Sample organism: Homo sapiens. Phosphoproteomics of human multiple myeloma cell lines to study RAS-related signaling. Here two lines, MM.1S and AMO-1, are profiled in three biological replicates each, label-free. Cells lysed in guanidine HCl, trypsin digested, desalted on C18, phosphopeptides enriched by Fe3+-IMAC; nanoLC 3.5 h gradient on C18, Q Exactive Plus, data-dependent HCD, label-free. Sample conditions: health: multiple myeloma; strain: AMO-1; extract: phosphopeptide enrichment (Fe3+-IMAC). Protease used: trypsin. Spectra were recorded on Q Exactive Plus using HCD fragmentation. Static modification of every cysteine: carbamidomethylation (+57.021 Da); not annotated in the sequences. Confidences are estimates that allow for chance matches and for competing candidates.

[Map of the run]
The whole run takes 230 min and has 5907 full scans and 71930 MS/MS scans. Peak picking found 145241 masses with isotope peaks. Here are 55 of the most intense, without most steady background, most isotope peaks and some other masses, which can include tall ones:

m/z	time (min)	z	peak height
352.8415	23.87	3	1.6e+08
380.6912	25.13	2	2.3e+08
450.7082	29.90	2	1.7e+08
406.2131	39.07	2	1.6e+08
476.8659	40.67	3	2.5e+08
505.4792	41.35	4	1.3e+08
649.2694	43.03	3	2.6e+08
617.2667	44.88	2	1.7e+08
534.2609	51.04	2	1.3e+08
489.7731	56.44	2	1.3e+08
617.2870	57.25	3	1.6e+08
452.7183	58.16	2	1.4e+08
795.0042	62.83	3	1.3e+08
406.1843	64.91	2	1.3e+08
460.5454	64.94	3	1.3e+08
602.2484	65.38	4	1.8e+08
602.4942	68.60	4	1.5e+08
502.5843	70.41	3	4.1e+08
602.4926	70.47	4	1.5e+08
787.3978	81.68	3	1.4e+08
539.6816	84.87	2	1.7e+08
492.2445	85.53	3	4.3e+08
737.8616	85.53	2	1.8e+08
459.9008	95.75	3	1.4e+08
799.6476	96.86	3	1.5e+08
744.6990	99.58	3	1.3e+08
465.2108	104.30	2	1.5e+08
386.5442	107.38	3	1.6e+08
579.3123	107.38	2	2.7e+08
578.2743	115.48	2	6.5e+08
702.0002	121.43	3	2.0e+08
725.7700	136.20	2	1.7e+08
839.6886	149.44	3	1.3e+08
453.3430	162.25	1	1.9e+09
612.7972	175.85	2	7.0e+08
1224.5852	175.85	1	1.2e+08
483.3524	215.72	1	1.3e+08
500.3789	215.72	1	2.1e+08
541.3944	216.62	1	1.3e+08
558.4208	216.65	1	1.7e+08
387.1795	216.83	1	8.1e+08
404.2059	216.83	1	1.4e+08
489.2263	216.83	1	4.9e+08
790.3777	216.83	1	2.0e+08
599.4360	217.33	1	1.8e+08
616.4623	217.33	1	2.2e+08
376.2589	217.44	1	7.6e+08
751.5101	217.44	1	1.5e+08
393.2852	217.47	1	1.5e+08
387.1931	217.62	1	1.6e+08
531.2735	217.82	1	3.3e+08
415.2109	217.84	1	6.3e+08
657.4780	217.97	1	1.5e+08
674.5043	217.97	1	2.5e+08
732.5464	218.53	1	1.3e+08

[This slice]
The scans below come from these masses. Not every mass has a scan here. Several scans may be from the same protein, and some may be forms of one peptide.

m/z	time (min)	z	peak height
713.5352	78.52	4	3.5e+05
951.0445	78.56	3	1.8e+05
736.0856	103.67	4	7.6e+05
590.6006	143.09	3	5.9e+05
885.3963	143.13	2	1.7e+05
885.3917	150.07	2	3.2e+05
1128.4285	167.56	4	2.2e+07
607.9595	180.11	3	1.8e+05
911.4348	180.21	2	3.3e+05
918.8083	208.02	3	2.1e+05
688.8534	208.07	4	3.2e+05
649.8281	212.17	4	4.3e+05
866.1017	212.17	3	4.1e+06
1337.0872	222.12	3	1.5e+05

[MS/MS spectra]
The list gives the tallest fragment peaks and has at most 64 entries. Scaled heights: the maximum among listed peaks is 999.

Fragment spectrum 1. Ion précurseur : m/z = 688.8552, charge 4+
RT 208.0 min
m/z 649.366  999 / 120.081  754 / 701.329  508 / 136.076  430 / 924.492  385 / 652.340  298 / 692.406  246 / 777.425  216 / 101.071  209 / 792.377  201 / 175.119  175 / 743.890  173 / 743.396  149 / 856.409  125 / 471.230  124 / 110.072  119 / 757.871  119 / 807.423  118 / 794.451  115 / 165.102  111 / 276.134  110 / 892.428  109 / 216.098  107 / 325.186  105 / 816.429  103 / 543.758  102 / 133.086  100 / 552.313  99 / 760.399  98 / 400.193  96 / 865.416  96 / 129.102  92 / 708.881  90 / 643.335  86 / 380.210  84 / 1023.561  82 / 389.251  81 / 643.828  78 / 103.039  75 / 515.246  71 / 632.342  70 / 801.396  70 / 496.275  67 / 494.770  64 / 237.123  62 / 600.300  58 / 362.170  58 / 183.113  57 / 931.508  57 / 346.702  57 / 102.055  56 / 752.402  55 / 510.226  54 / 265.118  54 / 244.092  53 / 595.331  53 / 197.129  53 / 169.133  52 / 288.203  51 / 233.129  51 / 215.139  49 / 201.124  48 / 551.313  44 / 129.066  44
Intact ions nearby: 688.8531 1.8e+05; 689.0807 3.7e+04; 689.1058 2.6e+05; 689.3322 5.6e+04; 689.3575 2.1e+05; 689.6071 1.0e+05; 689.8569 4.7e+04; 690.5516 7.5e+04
Candidate: RSSS(+79.97)APLIHGLSDLSQVFQPYTLR (35%) or RSS(+79.97)SAPLIHGLSDLSQVFQPYTLR (25%) or RS(+79.97)SSAPLIHGLSDLSQVFQPYTLR (25%)
Localization is not certain.
Source protein: PABIR family member 2 (PABIR2, Q7Z309)
Peak annotations (top candidate): 101.071: imm(Q); 110.072: imm(H); 120.081: imm(F); 136.076: imm(Y); 175.119: y1+; 183.113: int LS-H2O; 197.129: int TL-H2O; 201.124: int LS; 215.139: int TL; 216.098: int SQ; 237.123: int YT-CO; 265.118: int YT; 276.134: int FQ; 288.203: y2+; 325.186: y5++; 362.170: int PYT; 380.210: y6-H2O++; 389.251: y3+; 400.193: b4-H3PO4+; 471.230: b5-H3PO4+; 494.770: b10-H3PO4++; 515.246: b9++; 543.758: b10++; 551.313: b11-H3PO4++; 552.313: y4+; 600.300: b11++; 632.342: y5-NH3+; 649.366: y5+; 652.340: b13-H3PO4++; 701.329: b13++; 708.881: b14-H3PO4++; 757.871: b14++; 760.399: y6-NH3+; 777.425: y6+; 792.377: b15-H2O++; 794.451: b8-H3PO4+; 816.429: b16-H3PO4++; 856.409: b16-H2O++; 865.416: b16++; 892.428: b8+; 924.492: y7+; 931.508: b9-H3PO4+; 1023.561: y8+

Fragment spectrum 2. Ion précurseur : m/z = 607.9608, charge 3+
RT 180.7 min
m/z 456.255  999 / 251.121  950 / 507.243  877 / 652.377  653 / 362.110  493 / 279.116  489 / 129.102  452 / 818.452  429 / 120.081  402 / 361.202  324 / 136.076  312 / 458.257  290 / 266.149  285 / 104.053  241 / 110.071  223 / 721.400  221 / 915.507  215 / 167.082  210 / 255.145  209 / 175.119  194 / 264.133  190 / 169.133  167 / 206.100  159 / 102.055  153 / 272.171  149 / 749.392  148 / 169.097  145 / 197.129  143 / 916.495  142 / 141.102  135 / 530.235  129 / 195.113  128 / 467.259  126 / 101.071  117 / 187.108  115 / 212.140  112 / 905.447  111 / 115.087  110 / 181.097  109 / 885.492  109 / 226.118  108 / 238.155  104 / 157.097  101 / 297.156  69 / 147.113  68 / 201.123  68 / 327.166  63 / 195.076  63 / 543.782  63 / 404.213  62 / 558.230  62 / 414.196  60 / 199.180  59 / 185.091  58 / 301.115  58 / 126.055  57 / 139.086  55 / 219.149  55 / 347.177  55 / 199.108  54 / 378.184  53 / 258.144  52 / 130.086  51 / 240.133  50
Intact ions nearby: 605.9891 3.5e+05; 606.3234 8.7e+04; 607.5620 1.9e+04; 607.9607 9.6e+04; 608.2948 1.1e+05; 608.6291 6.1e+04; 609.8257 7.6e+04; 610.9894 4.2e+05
Candidate: MFVSSSGLPPS(+79.97)PVPSPR (99%)
Source protein: PABIR family member 2 (PABIR2, Q7Z309)
Peak annotations: 104.053: imm(M); 120.081: imm(F); 157.097: int PS-CO; 167.082: int PS-H2O; 169.097: int VS-H2O; 169.133: int PV-CO; 175.119: y1+; 185.091: int PS; 187.108: int VS; 195.113: int PP; 197.129: int PV; 240.133: int SGL-H2O; 251.121: a2+; 255.145: y2-NH3+; 258.144: int SGL; 272.171: y2+; 279.116: b2+; 361.202: y7-H3PO4++; 362.110: int PPS(+79.97); 378.184: b3+; 456.255: y4+; 458.257: y9-H3PO4++; 507.243: y9++; 558.230: int PPS(+79.97)PV; 652.377: y6+; 721.400: y7-H3PO4+; 818.452: y8-H3PO4+; 915.507: y9-H3PO4+

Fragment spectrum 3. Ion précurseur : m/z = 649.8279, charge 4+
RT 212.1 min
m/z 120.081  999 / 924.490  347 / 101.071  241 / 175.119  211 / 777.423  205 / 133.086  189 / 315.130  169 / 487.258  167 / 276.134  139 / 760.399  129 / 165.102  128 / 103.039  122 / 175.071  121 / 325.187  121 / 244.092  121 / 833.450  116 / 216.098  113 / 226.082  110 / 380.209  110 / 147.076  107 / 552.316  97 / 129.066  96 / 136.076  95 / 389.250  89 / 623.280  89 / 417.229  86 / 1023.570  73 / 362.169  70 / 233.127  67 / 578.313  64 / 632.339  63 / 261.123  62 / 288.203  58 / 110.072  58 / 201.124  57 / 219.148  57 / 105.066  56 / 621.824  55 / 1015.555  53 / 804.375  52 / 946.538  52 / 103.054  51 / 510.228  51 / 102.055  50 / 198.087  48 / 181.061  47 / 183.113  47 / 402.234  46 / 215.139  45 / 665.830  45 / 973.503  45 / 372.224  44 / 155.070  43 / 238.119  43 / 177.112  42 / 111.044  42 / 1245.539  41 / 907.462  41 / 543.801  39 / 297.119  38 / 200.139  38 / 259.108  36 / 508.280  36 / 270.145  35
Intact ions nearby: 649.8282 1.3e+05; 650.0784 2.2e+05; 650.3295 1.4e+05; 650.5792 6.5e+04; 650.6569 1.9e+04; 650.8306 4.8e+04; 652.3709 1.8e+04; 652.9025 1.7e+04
Candidate: SSSAPLIHGLS(+79.97)DLSQVFQPYTLR (45%) or SSS(+79.97)APLIHGLSDLSQVFQPYTLR (30%) or SSSAPLIHGLSDLS(+79.97)QVFQPYTLR (5%)
Localization is not certain.
Source protein: PABIR family member 2 (PABIR2, Q7Z309)
Peak annotations (top candidate): 101.071: imm(Q); 110.072: imm(H); 120.081: imm(F); 136.076: imm(Y); 147.076: a2+; 175.071: b2+; 175.119: y1+; 183.113: int LS-H2O; 198.087: int SQ-H2O; 201.124: int LS; 215.139: int TL; 216.098: int SQ; 233.127: int PY-CO; 244.092: b3-H2O+; 261.123: int PY; 276.134: int FQ; 288.203: y2+; 315.130: b4-H2O+; 325.187: y5++; 362.169: int PYT; 372.224: y3-NH3+; 380.209: y6-H2O++; 389.250: y3+; 552.316: y4+; 623.280: b12++; 632.339: y5-NH3+; 760.399: y6-NH3+; 777.423: y6+; 907.462: y7-NH3+; 924.490: y7+; 1023.570: y8+; 1245.539: b12+

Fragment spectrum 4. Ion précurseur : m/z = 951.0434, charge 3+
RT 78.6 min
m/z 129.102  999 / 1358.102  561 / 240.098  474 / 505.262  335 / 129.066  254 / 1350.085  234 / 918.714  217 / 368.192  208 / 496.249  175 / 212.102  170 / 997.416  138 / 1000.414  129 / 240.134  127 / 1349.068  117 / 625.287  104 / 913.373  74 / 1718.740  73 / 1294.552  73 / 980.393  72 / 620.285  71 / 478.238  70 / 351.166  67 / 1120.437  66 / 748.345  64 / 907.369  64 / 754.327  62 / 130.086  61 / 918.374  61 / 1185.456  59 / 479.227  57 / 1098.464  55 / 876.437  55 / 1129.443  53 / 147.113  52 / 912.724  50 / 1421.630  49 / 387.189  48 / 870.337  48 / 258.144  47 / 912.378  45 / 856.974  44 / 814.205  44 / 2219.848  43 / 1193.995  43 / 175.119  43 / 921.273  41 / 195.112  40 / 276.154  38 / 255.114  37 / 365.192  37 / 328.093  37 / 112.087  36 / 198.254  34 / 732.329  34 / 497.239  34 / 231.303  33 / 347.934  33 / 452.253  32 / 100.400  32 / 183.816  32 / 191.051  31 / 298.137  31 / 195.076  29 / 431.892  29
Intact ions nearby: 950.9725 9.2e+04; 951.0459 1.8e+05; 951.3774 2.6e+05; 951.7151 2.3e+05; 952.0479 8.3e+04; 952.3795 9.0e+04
Candidate: S(+79.97)QKQEEENPAEET(+79.97)GEEKQDTQEK (90%)
Source protein: Alpha-endosulfine (ENSA, O43768)
Peak annotations: 129.102: y1-H2O+; 130.086: y1-NH3+; 147.113: y1+; 258.144: y2-H2O+; 276.154: y2+; 387.189: y3-NH3+; 505.262: y4+; 620.285: y5+; 748.345: y6+; 876.437: y7+; 918.374: parent-H3PO4+++

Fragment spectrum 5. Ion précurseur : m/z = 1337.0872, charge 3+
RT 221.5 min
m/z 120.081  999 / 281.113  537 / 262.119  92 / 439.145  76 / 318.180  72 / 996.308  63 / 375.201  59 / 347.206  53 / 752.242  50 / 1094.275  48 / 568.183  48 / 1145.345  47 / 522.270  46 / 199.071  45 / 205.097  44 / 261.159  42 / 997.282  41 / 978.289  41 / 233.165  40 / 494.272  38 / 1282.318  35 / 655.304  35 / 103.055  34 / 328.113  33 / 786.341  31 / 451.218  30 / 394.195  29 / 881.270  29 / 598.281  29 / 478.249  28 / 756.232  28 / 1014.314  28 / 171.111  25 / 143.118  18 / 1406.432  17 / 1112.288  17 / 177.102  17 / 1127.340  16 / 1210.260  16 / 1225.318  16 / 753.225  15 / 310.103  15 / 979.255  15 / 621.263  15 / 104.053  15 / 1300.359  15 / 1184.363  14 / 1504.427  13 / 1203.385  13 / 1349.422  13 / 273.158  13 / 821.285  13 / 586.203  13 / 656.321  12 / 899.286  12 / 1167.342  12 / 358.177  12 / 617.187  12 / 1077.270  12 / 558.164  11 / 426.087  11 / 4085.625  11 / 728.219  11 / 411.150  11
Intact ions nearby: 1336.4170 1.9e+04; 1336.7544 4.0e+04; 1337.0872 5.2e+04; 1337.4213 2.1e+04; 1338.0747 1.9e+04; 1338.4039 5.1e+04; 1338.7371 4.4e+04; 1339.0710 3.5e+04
Candidate: unidentified

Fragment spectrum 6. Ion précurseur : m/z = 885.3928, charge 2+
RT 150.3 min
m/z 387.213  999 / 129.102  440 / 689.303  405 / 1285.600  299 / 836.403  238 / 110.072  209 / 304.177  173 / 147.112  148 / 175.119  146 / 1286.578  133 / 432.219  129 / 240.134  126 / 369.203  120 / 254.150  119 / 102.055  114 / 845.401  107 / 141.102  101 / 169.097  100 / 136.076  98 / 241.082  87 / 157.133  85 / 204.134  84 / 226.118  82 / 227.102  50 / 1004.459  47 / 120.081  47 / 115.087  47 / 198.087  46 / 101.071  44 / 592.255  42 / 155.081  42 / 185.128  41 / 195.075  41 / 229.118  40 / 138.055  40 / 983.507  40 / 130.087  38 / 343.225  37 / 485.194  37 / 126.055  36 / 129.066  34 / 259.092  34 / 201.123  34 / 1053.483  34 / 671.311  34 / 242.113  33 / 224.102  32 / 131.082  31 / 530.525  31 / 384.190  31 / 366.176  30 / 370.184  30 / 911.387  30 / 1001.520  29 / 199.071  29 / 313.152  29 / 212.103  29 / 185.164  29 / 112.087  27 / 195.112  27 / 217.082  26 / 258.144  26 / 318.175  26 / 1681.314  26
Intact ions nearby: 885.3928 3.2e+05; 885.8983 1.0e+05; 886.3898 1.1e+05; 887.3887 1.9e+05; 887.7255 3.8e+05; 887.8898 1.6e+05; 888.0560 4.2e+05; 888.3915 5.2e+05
Candidate: RFT(+79.97)PPSPAFPCGGGGGK (99%)
Source protein: Runt-related transcription factor 3 (RUNX3, Q13761)
Peak annotations: 112.087: imm(R-NH3); 120.081: imm(F); 129.102: y1-H2O+; 130.087: y1-NH3+; 141.102: int PA-CO; 147.112: y1+; 169.097: int PA; 195.112: int PP; 204.134: y2+; 304.177: b2+; 318.175: y4+; 387.213: b3-H3PO4+; 432.219: y6+; 485.194: b3+; 592.255: y7+; 689.303: y8+; 836.403: parent-H3PO4++; 983.507: b9-H3PO4+; 1004.459: y11+; 1285.600: y14+

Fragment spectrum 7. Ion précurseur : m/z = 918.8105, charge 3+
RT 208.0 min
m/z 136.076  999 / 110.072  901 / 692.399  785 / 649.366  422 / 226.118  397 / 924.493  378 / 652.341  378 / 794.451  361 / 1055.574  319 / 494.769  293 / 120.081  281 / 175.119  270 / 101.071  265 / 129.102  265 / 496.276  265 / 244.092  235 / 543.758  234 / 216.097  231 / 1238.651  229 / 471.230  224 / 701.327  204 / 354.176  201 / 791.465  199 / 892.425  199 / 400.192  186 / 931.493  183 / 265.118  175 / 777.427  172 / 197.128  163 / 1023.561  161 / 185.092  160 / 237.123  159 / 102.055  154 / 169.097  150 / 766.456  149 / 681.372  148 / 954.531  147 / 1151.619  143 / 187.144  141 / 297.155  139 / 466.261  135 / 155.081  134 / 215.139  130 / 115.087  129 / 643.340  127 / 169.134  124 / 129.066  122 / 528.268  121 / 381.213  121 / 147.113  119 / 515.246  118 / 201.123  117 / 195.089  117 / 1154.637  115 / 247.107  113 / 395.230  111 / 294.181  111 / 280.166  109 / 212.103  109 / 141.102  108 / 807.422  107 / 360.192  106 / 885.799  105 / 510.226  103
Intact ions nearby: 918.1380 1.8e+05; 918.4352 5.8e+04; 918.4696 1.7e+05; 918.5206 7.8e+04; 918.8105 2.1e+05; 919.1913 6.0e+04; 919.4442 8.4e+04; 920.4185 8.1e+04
Candidate: RSSS(+79.97)APLIHGLSDLSQVFQPYTLR picked at isotope +2 (40%) or RSS(+79.97)SAPLIHGLSDLSQVFQPYTLR picked at isotope +2 (25%) or RS(+79.97)SSAPLIHGLSDLSQVFQPYTLR picked at isotope +2 (20%)
Localization is not certain.
Source protein: PABIR family member 2 (PABIR2, Q7Z309)
Peak annotations (top candidate): 101.071: imm(Q); 110.072: imm(H); 120.081: imm(F); 136.076: imm(Y); 141.102: int AP-CO; 169.097: int AP; 175.119: y1+; 187.144: int TL-CO; 195.089: int HG; 197.128: int TL-H2O; 201.123: int LS; 215.139: int TL; 216.097: int SQ; 226.118: int QP; 237.123: int YT-CO; 247.107: int YT-H2O; 265.118: int YT; 400.192: b4-H3PO4+; 466.261: b9-H3PO4++; 471.230: b5-H3PO4+; 494.769: b10-H3PO4++; 515.246: b9++; 543.758: b10++; 649.366: y5+; 652.341: b13-H3PO4++; 681.372: b7-H3PO4+; 701.327: b13++; 777.427: y6+; 794.451: b8-H3PO4+; 892.425: b8+; 924.493: y7+; 1023.561: y8+; 1151.619: y9+; 1238.651: y10+

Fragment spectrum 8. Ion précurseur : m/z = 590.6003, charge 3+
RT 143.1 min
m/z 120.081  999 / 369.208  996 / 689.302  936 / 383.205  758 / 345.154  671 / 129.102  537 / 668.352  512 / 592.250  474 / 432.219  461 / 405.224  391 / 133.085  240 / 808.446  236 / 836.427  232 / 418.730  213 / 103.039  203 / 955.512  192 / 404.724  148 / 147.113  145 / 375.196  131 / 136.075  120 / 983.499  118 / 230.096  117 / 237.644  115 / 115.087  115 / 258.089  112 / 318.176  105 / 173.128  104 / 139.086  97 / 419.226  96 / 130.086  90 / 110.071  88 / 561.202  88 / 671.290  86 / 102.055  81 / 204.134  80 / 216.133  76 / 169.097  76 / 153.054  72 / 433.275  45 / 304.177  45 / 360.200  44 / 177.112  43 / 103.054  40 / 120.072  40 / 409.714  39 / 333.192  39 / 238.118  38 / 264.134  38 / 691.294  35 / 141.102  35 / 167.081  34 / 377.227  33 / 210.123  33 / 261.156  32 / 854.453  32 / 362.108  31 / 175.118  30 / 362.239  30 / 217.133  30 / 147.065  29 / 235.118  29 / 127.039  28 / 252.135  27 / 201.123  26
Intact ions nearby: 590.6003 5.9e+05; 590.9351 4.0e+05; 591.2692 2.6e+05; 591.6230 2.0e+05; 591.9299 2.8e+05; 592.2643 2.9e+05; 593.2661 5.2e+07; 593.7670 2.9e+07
The same neutral mass as scan 6, in a different charge state, but 7 min earlier. A modification may sit on another residue here, which would move the fragments between the two sites. Recurring here: scan 6's b2+, y1+, y2+, y4+, y6+, y7+ and y8+.
Candidate: RFTPPS(+79.97)PAFPCGGGGGK (99%)
Source protein: Runt-related transcription factor 3 (RUNX3, Q13761)
Peak annotations: 120.081: imm(F); 129.102: y1-H2O+; 130.086: y1-NH3+; 141.102: int PA-CO; 147.113: y1+; 169.097: int PA; 204.134: y2+; 230.096: int PC-CO; 258.089: int PC; 261.156: y3+; 304.177: b2+; 318.176: y4+; 345.154: y8++; 362.108: int PPS(+79.97); 375.196: y5+; 377.227: a3+; 383.205: b7-H3PO4++; 405.224: b3+; 432.219: y6+; 592.250: y7+; 668.352: b6-H3PO4+; 689.302: y8+; 983.499: b9-H3PO4+

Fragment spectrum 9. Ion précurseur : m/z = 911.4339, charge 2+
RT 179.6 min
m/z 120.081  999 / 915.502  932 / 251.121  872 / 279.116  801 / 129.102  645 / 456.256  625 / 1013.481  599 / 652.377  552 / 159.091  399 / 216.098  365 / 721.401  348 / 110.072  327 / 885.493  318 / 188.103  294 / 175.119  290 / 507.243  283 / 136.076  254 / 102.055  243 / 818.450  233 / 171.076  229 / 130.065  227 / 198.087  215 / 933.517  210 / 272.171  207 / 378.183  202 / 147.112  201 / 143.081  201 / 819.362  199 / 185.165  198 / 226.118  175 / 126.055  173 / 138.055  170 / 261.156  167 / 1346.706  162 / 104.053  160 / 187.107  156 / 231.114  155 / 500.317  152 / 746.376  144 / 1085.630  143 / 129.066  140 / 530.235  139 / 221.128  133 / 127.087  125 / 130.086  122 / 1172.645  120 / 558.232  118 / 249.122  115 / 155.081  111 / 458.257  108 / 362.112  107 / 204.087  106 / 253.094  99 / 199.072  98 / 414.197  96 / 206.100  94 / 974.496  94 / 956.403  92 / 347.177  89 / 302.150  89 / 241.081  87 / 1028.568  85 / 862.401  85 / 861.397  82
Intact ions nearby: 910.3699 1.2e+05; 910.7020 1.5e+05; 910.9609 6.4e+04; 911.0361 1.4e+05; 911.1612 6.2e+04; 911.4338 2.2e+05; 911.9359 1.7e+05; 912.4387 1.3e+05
Same neutral mass as scan 2, in a different charge state. Shared peaks include that scan's b2+, b3+, y1+, y2+, y4+, y6+ and y9++.
Candidate: MFVSSSGLPPS(+79.97)PVPSPR (99%)
Source protein: PABIR family member 2 (PABIR2, Q7Z309)
Peak annotations: 104.053: imm(M); 120.081: imm(F); 175.119: y1+; 187.107: int VS; 251.121: a2+; 272.171: y2+; 279.116: b2+; 362.112: int PPS(+79.97); 378.183: b3+; 456.256: y4+; 458.257: y9-H3PO4++; 507.243: y9++; 558.232: int PPS(+79.97)PV; 652.377: y6+; 721.401: y7-H3PO4+; 818.450: y8-H3PO4+; 915.502: y9-H3PO4+; 1013.481: y9+; 1172.645: y12-H3PO4+; 1346.706: y14-H3PO4+

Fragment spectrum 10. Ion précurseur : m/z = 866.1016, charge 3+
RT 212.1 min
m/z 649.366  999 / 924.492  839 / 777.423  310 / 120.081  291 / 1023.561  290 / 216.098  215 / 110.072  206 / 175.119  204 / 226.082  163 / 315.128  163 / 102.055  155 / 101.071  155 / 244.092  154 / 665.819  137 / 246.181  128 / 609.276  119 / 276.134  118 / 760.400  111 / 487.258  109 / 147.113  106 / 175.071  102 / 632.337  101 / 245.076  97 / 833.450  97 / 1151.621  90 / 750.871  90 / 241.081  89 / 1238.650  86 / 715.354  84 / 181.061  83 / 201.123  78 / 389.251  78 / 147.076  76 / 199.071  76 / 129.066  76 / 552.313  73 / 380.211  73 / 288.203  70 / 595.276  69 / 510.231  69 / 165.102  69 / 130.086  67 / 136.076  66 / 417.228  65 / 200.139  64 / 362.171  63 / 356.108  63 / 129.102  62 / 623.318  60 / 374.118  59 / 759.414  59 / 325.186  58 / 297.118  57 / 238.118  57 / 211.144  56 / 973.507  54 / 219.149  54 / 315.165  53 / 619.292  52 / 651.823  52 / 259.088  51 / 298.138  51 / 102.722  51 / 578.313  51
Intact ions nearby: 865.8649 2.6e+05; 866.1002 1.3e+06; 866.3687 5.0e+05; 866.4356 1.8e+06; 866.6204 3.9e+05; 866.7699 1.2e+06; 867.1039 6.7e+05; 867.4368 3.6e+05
Candidate: SSSAPLIHGLS(+79.97)DLSQVFQPYTLR (70%) or SSS(+79.97)APLIHGLSDLSQVFQPYTLR (20%)
Localization is not certain.
Source protein: PABIR family member 2 (PABIR2, Q7Z309)
Peak annotations (top candidate): 101.071: imm(Q); 110.072: imm(H); 120.081: imm(F); 136.076: imm(Y); 147.076: a2+; 175.071: b2+; 175.119: y1+; 201.123: int LS; 211.144: int PL; 216.098: int SQ; 244.092: b3-H2O+; 276.134: int FQ; 288.203: y2+; 315.128: b4-H2O+; 315.165: int SQV; 325.186: y5++; 362.171: int PYT; 380.211: y6-H2O++; 389.251: y3+; 552.313: y4+; 632.337: y5-NH3+; 649.366: y5+; 759.414: y6-H2O+; 760.400: y6-NH3+; 777.423: y6+; 924.492: y7+; 1023.561: y8+; 1151.621: y9+; 1238.650: y10+

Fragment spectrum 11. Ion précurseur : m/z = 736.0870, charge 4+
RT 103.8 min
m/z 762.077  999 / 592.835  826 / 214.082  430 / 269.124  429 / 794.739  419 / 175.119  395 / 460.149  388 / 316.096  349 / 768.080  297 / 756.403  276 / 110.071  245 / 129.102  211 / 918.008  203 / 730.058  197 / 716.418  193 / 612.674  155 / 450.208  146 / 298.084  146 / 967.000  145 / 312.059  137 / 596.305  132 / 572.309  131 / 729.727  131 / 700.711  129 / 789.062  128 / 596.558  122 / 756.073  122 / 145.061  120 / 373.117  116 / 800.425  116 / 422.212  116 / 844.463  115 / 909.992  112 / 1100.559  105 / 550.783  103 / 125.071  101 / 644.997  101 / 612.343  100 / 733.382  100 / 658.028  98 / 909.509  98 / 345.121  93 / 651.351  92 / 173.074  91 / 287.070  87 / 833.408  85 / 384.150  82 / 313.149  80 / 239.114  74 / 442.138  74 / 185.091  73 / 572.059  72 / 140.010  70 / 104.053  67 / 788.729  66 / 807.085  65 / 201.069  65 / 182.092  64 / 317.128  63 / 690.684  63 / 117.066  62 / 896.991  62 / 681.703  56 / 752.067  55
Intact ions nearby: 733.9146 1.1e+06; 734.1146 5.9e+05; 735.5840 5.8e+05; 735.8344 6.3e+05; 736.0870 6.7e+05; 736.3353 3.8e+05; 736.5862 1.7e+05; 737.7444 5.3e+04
Candidate: SGS(+79.97)MDPSGAHPSVRQT(+79.97)PSRQPPLPHR picked at isotope +2 (60%) or SGS(+79.97)MDPSGAHPS(+79.97)VRQTPSRQPPLPHR picked at isotope +2 (20%)
Localization is not certain.
Source protein: KH domain-containing, RNA-binding, signal transduction-associated protein 1 (KHDRBS1, Q07666), if the peptide is right
Peak annotations (top candidate): 104.053: imm(M); 110.071: imm(H); 117.066: a2+; 145.061: b2+; 175.119: y1+; 214.082: b3-H3PO4+; 312.059: b3+; 313.149: int PSGA; 345.121: b4-H3PO4+; 450.208: int PSGAH; 460.149: b5-H3PO4+; 592.835: y10++; 644.997: y16+++; 690.684: y17+++; 716.418: y6+; 733.382: y19+++; 794.739: y21+++; 918.008: y16-H3PO4++; 967.000: y16++

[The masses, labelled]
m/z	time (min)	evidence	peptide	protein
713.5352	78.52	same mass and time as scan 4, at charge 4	S(+79.97)QKQEEENPAEET(+79.97)GEEKQDTQEK	ENSA
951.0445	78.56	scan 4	S(+79.97)QKQEEENPAEET(+79.97)GEEKQDTQEK	ENSA
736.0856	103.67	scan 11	SGS(+79.97)MDPSGAHPSVRQT(+79.97)PSRQPPLPHR picked at isotope +2 (uncertain)	KHDRBS1, if the peptide is right
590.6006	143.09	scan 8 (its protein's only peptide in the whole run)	RFTPPS(+79.97)PAFPCGGGGGK	RUNX3 (rests on one peptide)
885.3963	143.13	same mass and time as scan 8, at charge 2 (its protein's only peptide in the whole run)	RFTPPS(+79.97)PAFPCGGGGGK	RUNX3 (rests on one peptide)
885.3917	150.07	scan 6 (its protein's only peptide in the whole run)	RFT(+79.97)PPSPAFPCGGGGGK	RUNX3 (rests on one peptide)
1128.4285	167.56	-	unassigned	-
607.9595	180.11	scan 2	MFVSSSGLPPS(+79.97)PVPSPR	PABIR2
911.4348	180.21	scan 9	MFVSSSGLPPS(+79.97)PVPSPR	PABIR2
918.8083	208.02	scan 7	RSSS(+79.97)APLIHGLSDLSQVFQPYTLR picked at isotope +2 (site uncertain)	PABIR2
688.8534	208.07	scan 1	RSSS(+79.97)APLIHGLSDLSQVFQPYTLR (site uncertain)	PABIR2
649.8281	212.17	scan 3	SSSAPLIHGLS(+79.97)DLSQVFQPYTLR (site uncertain)	PABIR2
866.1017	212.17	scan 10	SSSAPLIHGLS(+79.97)DLSQVFQPYTLR (site uncertain)	PABIR2
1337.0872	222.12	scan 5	unassigned	-

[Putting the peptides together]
- Scans 1, 2, 3, 7, 9 and 10: 3 peptides of PABIR family member 2 (PABIR2, Q7Z309). These scans cover residues 22-45 and 127-143 of its 247 residues.